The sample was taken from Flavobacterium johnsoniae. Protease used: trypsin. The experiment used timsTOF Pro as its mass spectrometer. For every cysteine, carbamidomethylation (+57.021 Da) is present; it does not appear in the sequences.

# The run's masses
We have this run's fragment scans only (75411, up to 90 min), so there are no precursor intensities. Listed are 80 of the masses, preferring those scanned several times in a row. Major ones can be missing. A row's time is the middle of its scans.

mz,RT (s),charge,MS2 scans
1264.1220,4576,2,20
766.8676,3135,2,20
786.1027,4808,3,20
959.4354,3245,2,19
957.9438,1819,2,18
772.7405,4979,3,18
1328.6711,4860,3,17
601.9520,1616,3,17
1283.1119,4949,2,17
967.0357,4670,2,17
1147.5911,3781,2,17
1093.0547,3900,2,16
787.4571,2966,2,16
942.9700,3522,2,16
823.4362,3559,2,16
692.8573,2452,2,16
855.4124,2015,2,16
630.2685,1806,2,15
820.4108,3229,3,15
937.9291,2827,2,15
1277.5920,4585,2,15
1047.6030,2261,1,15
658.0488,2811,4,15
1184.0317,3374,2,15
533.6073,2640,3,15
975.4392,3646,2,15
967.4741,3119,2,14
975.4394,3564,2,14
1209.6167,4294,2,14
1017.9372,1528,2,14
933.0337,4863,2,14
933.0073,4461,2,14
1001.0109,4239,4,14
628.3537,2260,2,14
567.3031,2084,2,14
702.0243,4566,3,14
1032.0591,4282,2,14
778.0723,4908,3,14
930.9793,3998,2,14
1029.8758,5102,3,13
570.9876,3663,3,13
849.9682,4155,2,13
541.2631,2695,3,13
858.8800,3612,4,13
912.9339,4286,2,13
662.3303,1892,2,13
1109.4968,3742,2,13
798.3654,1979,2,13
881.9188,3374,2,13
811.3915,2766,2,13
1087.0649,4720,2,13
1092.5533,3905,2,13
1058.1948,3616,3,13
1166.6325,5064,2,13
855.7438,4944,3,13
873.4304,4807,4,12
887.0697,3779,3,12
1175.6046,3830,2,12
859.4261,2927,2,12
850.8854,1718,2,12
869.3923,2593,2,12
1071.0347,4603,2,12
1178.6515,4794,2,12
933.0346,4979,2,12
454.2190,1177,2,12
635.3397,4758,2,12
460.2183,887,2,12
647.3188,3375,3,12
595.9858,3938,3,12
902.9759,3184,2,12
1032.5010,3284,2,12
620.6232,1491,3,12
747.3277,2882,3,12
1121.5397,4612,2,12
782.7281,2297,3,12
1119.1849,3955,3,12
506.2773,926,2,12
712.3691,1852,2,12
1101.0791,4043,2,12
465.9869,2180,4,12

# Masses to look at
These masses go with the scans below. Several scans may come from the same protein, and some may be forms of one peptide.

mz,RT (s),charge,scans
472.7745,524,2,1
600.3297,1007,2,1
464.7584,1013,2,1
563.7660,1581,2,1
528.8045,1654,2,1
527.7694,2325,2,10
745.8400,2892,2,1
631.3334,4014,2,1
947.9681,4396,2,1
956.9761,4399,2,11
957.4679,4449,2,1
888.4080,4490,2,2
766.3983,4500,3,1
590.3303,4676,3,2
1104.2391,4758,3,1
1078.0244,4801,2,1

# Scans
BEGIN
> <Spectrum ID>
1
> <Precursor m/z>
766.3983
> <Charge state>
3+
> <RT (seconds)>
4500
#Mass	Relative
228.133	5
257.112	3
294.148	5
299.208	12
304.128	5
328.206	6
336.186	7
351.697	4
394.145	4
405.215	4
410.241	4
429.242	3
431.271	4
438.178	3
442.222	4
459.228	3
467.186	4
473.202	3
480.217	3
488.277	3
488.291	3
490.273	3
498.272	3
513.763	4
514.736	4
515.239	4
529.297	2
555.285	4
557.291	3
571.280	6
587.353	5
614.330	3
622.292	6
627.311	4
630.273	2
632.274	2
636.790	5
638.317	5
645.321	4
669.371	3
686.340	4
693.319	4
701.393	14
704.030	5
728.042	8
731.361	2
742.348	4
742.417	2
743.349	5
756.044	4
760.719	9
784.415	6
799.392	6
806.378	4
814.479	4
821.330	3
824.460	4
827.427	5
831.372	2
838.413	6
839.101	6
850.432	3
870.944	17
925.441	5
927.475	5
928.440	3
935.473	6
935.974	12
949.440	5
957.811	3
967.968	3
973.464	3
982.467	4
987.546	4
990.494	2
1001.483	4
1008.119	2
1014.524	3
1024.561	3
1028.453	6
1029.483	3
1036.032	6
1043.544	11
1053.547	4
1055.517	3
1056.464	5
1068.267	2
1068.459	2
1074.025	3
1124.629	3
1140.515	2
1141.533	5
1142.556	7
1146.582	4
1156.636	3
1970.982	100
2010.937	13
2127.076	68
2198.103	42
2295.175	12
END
Matches: unknown

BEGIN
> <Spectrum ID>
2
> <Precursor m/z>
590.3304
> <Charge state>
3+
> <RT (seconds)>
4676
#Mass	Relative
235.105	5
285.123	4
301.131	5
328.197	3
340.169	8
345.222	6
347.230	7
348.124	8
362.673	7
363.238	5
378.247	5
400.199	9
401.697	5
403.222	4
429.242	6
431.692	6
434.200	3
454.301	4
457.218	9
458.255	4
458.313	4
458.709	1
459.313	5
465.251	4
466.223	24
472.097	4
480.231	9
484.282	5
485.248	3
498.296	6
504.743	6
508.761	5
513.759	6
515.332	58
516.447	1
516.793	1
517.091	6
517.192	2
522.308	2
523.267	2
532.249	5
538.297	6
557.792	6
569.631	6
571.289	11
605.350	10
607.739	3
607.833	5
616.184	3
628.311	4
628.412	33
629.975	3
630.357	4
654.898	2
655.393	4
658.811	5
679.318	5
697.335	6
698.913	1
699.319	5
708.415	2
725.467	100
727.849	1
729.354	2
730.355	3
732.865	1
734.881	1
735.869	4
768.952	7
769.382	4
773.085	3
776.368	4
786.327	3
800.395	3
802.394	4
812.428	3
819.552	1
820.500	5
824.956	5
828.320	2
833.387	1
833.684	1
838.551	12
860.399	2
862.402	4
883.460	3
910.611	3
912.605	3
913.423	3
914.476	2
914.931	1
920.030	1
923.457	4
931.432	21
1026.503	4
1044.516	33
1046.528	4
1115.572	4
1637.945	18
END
Matches:
  MTDIVHYALPLGILGR (0.99)
From: Ligand-binding SRPBCC domain-containing protein (SAMN05444388_10342, A0A1M7E1F1)
Peaks accounted for: int HY (301.131), y3-NH3+ (328.197), b6-H2O++ (340.169), y3+ (345.222), b3+ (348.124), y7++ (363.238), int VHY (400.199), b8-H2O++ (457.218), y4+ (458.313), b8++ (466.223), int HYAL (485.248), y5-NH3+ (498.296), b9-H2O++ (513.759), y5+ (515.332), b10++ (571.289), y11++ (605.350), y6+ (628.412), y12++ (654.898), b6-H2O+ (679.318), b6+ (697.335), y7+ (725.467), y14++ (768.952), y8+ (838.551), b7+ (860.399), b8-H2O+ (913.423), b8+ (931.432), b9-H2O+ (1026.503), b9+ (1044.516), y15+ (1637.945)

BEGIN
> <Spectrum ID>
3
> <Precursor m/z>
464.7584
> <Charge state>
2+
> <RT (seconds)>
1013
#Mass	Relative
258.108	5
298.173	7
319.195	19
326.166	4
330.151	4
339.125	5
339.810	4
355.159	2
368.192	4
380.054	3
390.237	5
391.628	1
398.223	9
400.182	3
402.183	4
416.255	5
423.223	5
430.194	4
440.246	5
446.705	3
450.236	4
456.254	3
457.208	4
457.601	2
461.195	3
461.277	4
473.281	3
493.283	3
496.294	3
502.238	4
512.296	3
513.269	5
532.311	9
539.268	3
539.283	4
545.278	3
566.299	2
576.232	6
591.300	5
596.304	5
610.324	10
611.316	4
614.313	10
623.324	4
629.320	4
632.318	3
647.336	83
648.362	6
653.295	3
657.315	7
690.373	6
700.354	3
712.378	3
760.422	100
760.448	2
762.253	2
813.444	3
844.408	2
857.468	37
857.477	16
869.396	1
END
Matches:
  APLDAAAATK (0.99)
From: RagB/SusD domain protein (Fjoh_2044, A5FI96)
Peaks accounted for: int DAA (258.108), y3+ (319.195), y4+ (390.237), b5-H2O+ (450.236), parent-NH3++ (456.254), y5+ (461.277), y6+ (532.311), b6+ (539.283), b7+ (610.324), y7-H2O+ (629.320), y7+ (647.336), y8+ (760.422), y9+ (857.477)

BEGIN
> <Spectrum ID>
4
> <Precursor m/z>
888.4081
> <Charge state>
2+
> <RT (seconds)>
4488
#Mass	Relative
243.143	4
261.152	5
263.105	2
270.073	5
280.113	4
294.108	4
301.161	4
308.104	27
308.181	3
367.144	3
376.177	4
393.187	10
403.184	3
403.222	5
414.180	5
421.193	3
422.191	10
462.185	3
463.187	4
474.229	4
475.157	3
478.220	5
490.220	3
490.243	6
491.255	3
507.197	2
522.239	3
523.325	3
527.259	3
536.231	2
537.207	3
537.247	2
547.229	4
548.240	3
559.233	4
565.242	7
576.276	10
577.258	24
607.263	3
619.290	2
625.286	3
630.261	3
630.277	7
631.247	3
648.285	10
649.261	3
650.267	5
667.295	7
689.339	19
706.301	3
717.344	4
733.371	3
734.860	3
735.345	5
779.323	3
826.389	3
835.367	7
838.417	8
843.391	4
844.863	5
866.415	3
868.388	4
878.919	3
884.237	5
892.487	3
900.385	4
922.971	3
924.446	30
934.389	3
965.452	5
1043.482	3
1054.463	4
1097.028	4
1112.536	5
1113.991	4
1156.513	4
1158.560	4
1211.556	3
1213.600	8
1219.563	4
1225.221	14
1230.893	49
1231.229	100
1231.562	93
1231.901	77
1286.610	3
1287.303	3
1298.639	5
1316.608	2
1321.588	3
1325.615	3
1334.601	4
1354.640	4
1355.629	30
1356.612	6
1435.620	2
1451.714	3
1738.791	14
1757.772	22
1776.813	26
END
Matches:
  CFIGSTWSFISNN[+0.9840]NK (0.75)
  CFIGSTWSFISNNN[+0.9840]K (0.10)
  CFIGSTWSFISN[+0.9840]NNK (0.05)
These differ only in where the modification sits.
From: Lipocalin-like domain-containing protein (SAMN05444388_103242, A0A1M5KWN4)
Peaks accounted for (best match): y2-H2O+ (243.143), y2+ (261.152), a2+ (280.113), b2+ (308.104), y3+ (376.177), b3-H2O+ (403.184), b3+ (421.193), b4+ (478.220), y4+ (490.220), a5+ (537.247), b5-H2O+ (547.229), b5+ (565.242), y5+ (577.258), b6-H2O+ (648.285), y13++ (734.860), y8+ (924.446), y10+ (1211.556), b11+ (1286.610), y12+ (1355.629)

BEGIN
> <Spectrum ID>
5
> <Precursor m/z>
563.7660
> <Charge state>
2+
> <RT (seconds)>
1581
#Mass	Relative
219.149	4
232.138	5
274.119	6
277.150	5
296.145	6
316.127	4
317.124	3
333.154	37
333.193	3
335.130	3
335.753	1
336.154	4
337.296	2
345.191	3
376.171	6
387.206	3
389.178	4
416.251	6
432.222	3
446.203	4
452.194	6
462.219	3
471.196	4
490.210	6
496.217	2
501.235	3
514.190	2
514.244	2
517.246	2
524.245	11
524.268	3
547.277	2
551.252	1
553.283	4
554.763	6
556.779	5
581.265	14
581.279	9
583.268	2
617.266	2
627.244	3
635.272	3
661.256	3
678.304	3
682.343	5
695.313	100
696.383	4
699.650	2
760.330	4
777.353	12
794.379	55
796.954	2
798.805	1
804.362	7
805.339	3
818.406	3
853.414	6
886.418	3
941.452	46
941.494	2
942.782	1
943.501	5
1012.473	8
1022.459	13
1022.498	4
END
Matches:
  NAFVNGYEGR (0.99)
From: RagB/SusD domain protein (Fjoh_2044, A5FI96)
Peaks accounted for: y2+ (232.138), b3-NH3+ (316.127), b3+ (333.154), y7-NH3++ (389.178), b4+ (432.222), y8-H2O++ (462.219), y4+ (524.245), parent-H2O++ (554.763), y5+ (581.265), y6+ (695.313), y7-NH3+ (777.353), y7+ (794.379), y8+ (941.452), y9+ (1012.473)

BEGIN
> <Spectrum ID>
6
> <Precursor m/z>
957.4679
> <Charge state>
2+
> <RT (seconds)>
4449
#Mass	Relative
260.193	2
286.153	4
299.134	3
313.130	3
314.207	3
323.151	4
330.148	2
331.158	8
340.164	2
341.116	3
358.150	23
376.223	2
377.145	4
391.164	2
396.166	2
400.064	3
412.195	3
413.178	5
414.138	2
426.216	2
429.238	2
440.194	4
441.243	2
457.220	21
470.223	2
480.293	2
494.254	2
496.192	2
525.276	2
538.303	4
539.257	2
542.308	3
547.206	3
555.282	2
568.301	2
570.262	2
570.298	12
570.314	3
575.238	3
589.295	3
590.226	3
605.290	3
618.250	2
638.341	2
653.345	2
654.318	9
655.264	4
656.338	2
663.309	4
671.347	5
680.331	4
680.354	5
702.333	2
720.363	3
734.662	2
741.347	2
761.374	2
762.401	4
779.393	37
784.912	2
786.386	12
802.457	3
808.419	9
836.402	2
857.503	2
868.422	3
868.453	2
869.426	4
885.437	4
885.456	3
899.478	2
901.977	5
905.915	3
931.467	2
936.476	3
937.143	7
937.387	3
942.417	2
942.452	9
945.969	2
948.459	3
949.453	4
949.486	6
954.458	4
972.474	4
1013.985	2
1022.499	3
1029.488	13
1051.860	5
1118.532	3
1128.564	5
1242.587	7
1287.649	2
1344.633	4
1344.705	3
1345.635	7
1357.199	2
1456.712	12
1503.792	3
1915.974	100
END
Matches:
  GNWVLTN[+0.9840]VSYPGSDYIK (0.95)
From: Lipocalin-like domain-containing protein (SAMN05444388_103242, A0A1M5KWN4)
Peaks accounted for: y2+ (260.193), int VLT (314.207), b3+ (358.150), b4-NH3+ (440.194), b4+ (457.220), a5+ (542.308), b5+ (570.298), b6-H2O+ (653.345), b6-NH3+ (654.318), b6+ (671.347), y13-H2O++ (720.363), y7-H2O+ (761.374), y7+ (779.393), b7+ (786.386), b8-NH3+ (868.422), b8+ (885.437), y8+ (942.452), parent-H2O++ (948.459), b9-H2O+ (954.458), b9+ (972.474), y9+ (1029.488), b10-NH3+ (1118.532), y10+ (1128.564), y12+ (1344.633)

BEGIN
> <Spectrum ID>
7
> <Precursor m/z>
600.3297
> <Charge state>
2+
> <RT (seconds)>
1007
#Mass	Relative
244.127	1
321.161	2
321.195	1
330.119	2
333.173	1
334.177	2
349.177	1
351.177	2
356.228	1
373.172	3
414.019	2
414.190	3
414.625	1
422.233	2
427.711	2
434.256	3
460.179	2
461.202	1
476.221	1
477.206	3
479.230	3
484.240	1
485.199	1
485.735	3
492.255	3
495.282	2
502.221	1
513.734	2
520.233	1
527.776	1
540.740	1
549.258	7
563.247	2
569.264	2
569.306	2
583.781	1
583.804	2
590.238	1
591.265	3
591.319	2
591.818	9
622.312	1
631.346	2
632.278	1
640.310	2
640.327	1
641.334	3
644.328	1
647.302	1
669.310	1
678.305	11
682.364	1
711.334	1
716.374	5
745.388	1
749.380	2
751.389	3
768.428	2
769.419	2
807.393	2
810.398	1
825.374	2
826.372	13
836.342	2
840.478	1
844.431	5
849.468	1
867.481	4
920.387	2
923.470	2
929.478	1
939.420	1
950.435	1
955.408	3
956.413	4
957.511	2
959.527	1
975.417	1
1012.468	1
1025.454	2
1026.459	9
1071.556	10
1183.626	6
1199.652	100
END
Matches:
  KNIQFHVGEK (0.99)
From: Hypothetical lipoprotein (Fjoh_0174, A5FNL0)
Peaks accounted for: y3+ (333.173), b3+ (356.228), y9-NH3++ (527.776), y5+ (569.306), parent-H2O++ (591.319), parent-NH3++ (591.818), b5+ (631.346), y6+ (716.374), b6-NH3+ (751.389), b6+ (768.428), y7+ (844.431), b7-H2O+ (849.468), b7+ (867.481), y8+ (957.511), y9+ (1071.556), parent+ (1199.652)
Another precursor seems to contribute: TAAEFEAESSR [z=2] - b3+ (244.127), b4+ (373.172), y5+ (549.258), y6+ (678.305), y7+ (825.374), y9+ (1025.454)

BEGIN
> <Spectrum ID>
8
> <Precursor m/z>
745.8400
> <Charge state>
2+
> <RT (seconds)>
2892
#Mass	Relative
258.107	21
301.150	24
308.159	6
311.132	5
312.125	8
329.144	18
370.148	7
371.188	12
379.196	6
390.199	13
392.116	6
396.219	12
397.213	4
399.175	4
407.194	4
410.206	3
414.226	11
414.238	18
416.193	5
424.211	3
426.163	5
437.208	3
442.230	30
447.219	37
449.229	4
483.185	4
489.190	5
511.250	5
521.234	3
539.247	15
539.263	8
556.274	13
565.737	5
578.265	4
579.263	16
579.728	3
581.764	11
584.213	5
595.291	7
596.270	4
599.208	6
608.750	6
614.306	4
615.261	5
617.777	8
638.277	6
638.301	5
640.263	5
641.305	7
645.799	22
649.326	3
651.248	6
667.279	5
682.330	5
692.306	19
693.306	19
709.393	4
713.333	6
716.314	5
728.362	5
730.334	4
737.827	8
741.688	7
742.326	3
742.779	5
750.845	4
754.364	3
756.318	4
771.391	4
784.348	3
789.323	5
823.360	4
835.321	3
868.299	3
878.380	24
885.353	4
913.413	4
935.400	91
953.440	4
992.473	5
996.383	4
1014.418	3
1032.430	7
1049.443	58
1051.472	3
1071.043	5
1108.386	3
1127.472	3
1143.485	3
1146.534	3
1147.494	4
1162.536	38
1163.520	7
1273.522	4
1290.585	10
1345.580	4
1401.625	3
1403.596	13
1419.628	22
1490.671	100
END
Matches:
  AEGALNGWNMGGDAK (0.99)
From: RagB/SusD domain protein (Fjoh_2044, A5FI96)
Peaks accounted for: b3+ (258.107), a4+ (301.150), b4-H2O+ (311.132), b4+ (329.144), y4+ (390.199), b5-H2O+ (424.211), b5+ (442.230), y5+ (447.219), int GWNM (489.190), b6-NH3+ (539.247), b6+ (556.274), y6+ (578.265), y11++ (581.764), b7-H2O+ (595.291), b7-NH3+ (596.270), y13++ (645.799), y7+ (692.306), y8+ (878.380), b9+ (913.413), y9+ (935.400), y10-NH3+ (1032.430), y10+ (1049.443), y11+ (1162.536), b13+ (1273.522), y13+ (1290.585), y14-H2O+ (1401.625), y14+ (1419.628), parent+ (1490.671)

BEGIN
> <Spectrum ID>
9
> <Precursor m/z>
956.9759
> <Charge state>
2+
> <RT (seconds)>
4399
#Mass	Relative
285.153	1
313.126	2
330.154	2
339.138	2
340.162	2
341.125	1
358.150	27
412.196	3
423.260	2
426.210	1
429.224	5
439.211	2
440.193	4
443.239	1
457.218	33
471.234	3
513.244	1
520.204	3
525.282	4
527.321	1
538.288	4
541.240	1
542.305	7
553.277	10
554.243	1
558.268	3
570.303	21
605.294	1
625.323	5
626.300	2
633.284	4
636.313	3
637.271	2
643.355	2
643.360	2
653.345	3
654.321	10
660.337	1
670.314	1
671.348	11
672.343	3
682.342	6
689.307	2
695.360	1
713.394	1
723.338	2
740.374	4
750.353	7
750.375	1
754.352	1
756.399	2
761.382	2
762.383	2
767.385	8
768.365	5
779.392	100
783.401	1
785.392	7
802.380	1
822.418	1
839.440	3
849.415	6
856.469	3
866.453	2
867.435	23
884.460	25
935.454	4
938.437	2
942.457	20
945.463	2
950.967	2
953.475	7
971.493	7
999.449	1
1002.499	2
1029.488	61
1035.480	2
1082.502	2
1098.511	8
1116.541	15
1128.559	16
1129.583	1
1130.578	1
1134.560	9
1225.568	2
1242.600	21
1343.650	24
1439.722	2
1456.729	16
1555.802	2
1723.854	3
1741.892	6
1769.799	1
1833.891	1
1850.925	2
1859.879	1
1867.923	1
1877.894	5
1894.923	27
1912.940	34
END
Compared with scan 6, the neutral mass is about 0.98 Da lighter. The peaks in common include that scan's b3+, b4+, b5+, b6+, y7+, y8+, y9+ and y10+. Moved by the same mass: that scan's b7+ to 785.392, b8+ to 884.460, b9+ to 971.493, y12+ to 1343.650.
Matches:
  GNWVLTNVSYPGSDYIK (0.99)
From: Lipocalin-like domain-containing protein (SAMN05444388_103242, A0A1M5KWN4)
Peaks accounted for: a3+ (330.154), b3-NH3+ (341.125), b3+ (358.150), y3+ (423.260), a4+ (429.224), b4-H2O+ (439.211), b4-NH3+ (440.193), b4+ (457.218), int PGSDY (520.204), y4+ (538.288), a5+ (542.305), b5-NH3+ (553.277), b5+ (570.303), y5+ (625.323), int PGSDYI (633.284), a6+ (643.355), b6-H2O+ (653.345), b6-NH3+ (654.321), b6+ (671.348), y6+ (682.342), y7-H2O+ (761.382), b7-H2O+ (767.385), b7-NH3+ (768.365), y7+ (779.392), b7+ (785.392), a8+ (856.469), b8-H2O+ (866.453), b8-NH3+ (867.435), b8+ (884.460), y8+ (942.457), b9-H2O+ (953.475), b9+ (971.493), y9+ (1029.488), b10-H2O+ (1116.541), y10+ (1128.559), b10+ (1134.560), y11-NH3+ (1225.568), y11+ (1242.600), y12+ (1343.650), y13+ (1456.729), y14+ (1555.802), y15-H2O+ (1723.854), y15+ (1741.892), parent+ (1912.940)

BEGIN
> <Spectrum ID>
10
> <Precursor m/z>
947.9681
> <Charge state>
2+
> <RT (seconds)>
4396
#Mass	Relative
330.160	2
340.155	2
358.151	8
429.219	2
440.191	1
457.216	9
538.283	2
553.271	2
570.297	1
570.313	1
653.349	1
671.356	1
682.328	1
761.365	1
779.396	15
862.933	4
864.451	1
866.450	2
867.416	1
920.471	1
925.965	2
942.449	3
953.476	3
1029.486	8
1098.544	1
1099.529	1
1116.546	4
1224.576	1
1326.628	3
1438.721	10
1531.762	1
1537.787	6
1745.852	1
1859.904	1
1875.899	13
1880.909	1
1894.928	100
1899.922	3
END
Matches:
  GNWVLT[-18.0106]NVSYPGSDYIK (0.35)
From: Lipocalin-like domain-containing protein (SAMN05444388_103242, A0A1M5KWN4), if the peptide is right
Peaks accounted for: a3+ (330.160), b3+ (358.151), b4-NH3+ (440.191), b4+ (457.216), y4+ (538.283), b5-NH3+ (553.271), b5+ (570.297), b6+ (653.349), y6+ (682.328), y7+ (779.396), b8+ (866.450), y8+ (942.449), b9+ (953.476), y9+ (1029.486), b10-H2O+ (1098.544), b10-NH3+ (1099.529), b10+ (1116.546), y11-H2O+ (1224.576), y13+ (1438.721), y14+ (1537.787), parent+ (1894.928)

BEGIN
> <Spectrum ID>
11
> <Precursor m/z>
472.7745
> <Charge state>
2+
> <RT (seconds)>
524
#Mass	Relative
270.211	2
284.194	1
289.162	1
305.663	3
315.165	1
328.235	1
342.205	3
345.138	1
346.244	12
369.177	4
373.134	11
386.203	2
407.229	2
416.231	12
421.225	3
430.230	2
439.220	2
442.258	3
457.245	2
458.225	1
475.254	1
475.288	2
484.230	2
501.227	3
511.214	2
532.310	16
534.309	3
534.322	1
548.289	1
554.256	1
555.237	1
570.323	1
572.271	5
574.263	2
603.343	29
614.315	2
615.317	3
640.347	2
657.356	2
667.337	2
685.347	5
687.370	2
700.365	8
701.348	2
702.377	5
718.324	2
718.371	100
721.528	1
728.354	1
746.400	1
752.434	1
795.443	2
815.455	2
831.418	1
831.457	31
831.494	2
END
Matches:
  ILDAGEKAK (0.99)
From: Lipocalin-like domain-containing protein (SAMN05444388_103242, A0A1M5KWN4)
Peaks accounted for: int GEK (315.165), y3-H2O+ (328.235), b3+ (342.205), y3+ (346.244), int DAGE (373.134), int AGEK (386.203), y8-H2O++ (407.229), y8++ (416.231), y4+ (475.288), y5+ (532.310), y6+ (603.343), y7-H2O+ (700.365), y7-NH3+ (701.348), y7+ (718.371), y8+ (831.457)

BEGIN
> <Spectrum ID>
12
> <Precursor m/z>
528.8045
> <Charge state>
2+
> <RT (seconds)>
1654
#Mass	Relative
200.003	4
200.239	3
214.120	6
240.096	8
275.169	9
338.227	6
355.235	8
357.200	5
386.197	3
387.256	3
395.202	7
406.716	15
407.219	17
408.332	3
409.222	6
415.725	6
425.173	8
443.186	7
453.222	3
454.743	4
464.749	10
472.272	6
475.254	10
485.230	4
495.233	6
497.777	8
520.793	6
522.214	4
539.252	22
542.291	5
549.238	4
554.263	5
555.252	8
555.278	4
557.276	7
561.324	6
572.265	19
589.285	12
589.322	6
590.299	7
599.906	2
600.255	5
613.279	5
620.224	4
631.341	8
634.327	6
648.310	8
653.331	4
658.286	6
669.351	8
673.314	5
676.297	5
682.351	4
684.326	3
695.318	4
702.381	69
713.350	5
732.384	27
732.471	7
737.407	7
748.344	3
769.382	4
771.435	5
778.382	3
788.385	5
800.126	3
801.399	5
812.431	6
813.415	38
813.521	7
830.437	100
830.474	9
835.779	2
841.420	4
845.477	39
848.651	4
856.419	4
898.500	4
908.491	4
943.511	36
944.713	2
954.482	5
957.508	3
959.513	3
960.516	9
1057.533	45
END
Matches:
  IIQINAEQK (0.99)
From: Ligand-binding SRPBCC domain-containing protein (SAMN05444388_10342, A0A1M7E1F1)
Peaks accounted for: y2+ (275.169), b3+ (355.235), y3-H2O+ (386.197), y7-H2O++ (406.716), y7++ (415.725), int NAEQ (443.186), y8++ (472.272), y4+ (475.254), y5-NH3+ (572.265), y5+ (589.285), y6+ (702.381), y7-H2O+ (812.431), y7-NH3+ (813.415), y7+ (830.437), y8+ (943.511)
Another precursor seems to contribute: VNLTNGEIAK [z=2] - b2+ (214.120), b5+ (542.291), y6+ (631.341), y8+ (845.477), y9+ (959.513)

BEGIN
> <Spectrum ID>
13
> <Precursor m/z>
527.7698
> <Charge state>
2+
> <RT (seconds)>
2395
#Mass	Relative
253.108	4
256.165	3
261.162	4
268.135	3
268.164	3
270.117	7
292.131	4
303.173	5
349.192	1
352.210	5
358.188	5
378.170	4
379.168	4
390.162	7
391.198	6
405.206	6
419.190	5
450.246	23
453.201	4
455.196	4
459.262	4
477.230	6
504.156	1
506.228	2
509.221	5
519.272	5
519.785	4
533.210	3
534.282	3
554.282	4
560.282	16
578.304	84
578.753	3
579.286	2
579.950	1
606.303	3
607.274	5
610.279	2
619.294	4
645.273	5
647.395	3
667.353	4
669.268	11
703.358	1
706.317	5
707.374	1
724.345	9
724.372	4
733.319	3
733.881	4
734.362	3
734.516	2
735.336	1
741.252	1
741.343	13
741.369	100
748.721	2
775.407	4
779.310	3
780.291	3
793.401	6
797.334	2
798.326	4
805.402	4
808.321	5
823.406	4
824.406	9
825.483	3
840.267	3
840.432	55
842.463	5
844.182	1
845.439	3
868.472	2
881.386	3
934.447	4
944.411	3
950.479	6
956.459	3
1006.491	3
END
Matches:
  DVVYQFQR (0.99)
From: Lipocalin-like domain-containing protein (SAMN05444388_103242, A0A1M5KWN4)
Peaks accounted for: y2+ (303.173), int VYQ (391.198), y3+ (450.246), b4+ (477.230), y4+ (578.304), y5-NH3+ (724.345), b6-H2O+ (734.362), b6-NH3+ (735.336), y5+ (741.369), y6-NH3+ (823.406), y6+ (840.432)

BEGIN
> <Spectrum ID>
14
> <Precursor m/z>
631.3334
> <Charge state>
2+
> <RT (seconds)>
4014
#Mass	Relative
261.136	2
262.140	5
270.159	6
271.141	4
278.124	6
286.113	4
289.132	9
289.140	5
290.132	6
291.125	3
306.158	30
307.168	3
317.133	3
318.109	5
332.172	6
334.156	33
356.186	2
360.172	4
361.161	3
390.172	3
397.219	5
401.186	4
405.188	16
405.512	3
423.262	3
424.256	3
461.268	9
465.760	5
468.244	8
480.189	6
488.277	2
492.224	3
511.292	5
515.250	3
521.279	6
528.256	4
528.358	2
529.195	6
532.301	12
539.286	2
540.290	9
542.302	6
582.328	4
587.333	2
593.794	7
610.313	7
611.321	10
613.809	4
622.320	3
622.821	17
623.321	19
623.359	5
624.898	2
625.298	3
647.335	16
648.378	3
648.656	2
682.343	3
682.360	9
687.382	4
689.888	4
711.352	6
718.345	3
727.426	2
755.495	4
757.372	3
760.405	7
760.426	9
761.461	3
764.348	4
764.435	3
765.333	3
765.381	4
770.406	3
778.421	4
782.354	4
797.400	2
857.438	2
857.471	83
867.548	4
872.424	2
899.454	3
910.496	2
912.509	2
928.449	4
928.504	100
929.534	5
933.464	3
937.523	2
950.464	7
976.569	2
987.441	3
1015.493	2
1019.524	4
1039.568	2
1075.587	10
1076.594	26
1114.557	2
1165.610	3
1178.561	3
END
Compared with scan 3, this peptide measures about 333.15 Da heavier. The peaks in common include scan 3's y5+, y6+, y7+, y8+ and y9+. Shifted by that mass: scan 3's b6+ to 872.424 (b8+ here).
Matches:
  WFAPLDAAAATK (0.99)
From: RagB/SusD domain protein (Fjoh_2044, A5FI96)
Peaks accounted for: a2+ (306.158), b2+ (334.156), b3+ (405.188), y5+ (461.268), int PLDAA (468.244), y6+ (532.301), parent-H2O++ (622.320), parent-NH3++ (622.821), parent-NH3++ 13C (623.321), y7+ (647.335), y8+ (760.426), y9+ (857.471), b8+ (872.424), y10-H2O+ (910.496), y10+ (928.504), y11+ (1075.587)

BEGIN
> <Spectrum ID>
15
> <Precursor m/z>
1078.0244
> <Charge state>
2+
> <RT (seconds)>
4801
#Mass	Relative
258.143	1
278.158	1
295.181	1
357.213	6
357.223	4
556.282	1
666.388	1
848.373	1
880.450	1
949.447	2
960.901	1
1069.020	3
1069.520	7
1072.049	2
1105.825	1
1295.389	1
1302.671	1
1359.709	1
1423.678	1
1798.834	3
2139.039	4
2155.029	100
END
Matches:
  EKVPYDSVEFIYEDFFK (0.90)
From: RagB/SusD domain protein (Fjoh_2044, A5FI96)
Peaks accounted for: b2+ (258.143), b3+ (357.213), y4+ (556.282), y6+ (848.373), y15++ (949.447), parent-H2O++ (1069.020), parent-NH3++ (1069.520), y11+ (1423.678), y14+ (1798.834), parent+ (2155.029)

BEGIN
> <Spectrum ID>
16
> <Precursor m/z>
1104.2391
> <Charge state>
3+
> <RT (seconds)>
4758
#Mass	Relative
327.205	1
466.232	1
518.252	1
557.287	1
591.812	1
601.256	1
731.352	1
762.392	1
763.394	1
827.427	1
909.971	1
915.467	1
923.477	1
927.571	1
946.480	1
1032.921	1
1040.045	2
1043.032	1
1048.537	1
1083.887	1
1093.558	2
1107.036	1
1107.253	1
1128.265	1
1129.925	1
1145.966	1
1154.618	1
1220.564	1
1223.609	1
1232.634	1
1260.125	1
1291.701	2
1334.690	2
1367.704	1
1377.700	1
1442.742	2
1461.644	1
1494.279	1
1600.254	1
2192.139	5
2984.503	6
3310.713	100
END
Matches:
  VAGVTESSFQLIDNINVGGQVKDVVYQFQR (0.60)
From: Lipocalin-like domain-containing protein (SAMN05444388_103242, A0A1M5KWN4), if the peptide is right
Peaks accounted for: b4+ (327.205), b6+ (557.287), y9++ (591.812), b8+ (731.352), y13++ (762.392), y18++ (1040.045), b12+ (1232.634), y24++ (1377.700), y19+ (2192.139), y26+ (2984.503)

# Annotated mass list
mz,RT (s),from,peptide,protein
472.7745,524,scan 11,ILDAGEKAK,Lipocalin-like domain-containing protein (A0A1M5KWN4)
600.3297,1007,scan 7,KNIQFHVGEK,Hypothetical lipoprotein (A5FNL0)
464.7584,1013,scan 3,APLDAAAATK,RagB/SusD domain protein (A5FI96)
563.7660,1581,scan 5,NAFVNGYEGR,RagB/SusD domain protein (A5FI96)
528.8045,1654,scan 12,IIQINAEQK,Ligand-binding SRPBCC domain-containing protein (A0A1M7E1F1)
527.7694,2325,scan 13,DVVYQFQR,Lipocalin-like domain-containing protein (A0A1M5KWN4)
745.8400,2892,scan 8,AEGALNGWNMGGDAK,RagB/SusD domain protein (A5FI96)
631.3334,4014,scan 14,WFAPLDAAAATK,RagB/SusD domain protein (A5FI96)
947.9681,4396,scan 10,GNWVLT[-18.0106]NVSYPGSDYIK (only a guess),"Lipocalin-like domain-containing protein (A0A1M5KWN4), if the peptide is right"
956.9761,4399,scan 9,GNWVLTNVSYPGSDYIK,Lipocalin-like domain-containing protein (A0A1M5KWN4)
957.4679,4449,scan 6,GNWVLTN[+0.9840]VSYPGSDYIK,Lipocalin-like domain-containing protein (A0A1M5KWN4)
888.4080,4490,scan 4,CFIGSTWSFISNN[+0.9840]NK (site uncertain),Lipocalin-like domain-containing protein (A0A1M5KWN4)
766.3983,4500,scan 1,unassigned,-
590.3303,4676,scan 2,MTDIVHYALPLGILGR,Ligand-binding SRPBCC domain-containing protein (A0A1M7E1F1)
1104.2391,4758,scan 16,VAGVTESSFQLIDNINVGGQVKDVVYQFQR (uncertain),"Lipocalin-like domain-containing protein (A0A1M5KWN4), if the peptide is right"
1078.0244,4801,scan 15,EKVPYDSVEFIYEDFFK,RagB/SusD domain protein (A5FI96)

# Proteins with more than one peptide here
- Scans 2 and 12: 2 peptides of Ligand-binding SRPBCC domain-containing protein (SAMN05444388_10342, A0A1M7E1F1). These scans cover residues 110-125 and 159-167 of its 169 residues.
- Scans 3, 5, 8, 14 and 15: 5 peptides of RagB/SusD domain protein (Fjoh_2044, A5FI96). These scans cover residues 99-108, 166-182, 301-312 and 366-380 of its 532 residues.
- Scans 4, 6, 9, 11 and 13: 4 peptides of Lipocalin-like domain-containing protein (SAMN05444388_103242, A0A1M5KWN4). These scans cover residues 44-60, 71-85, 116-124 and 156-163 of its 165 residues. Scans 10 and 16 may belong here too.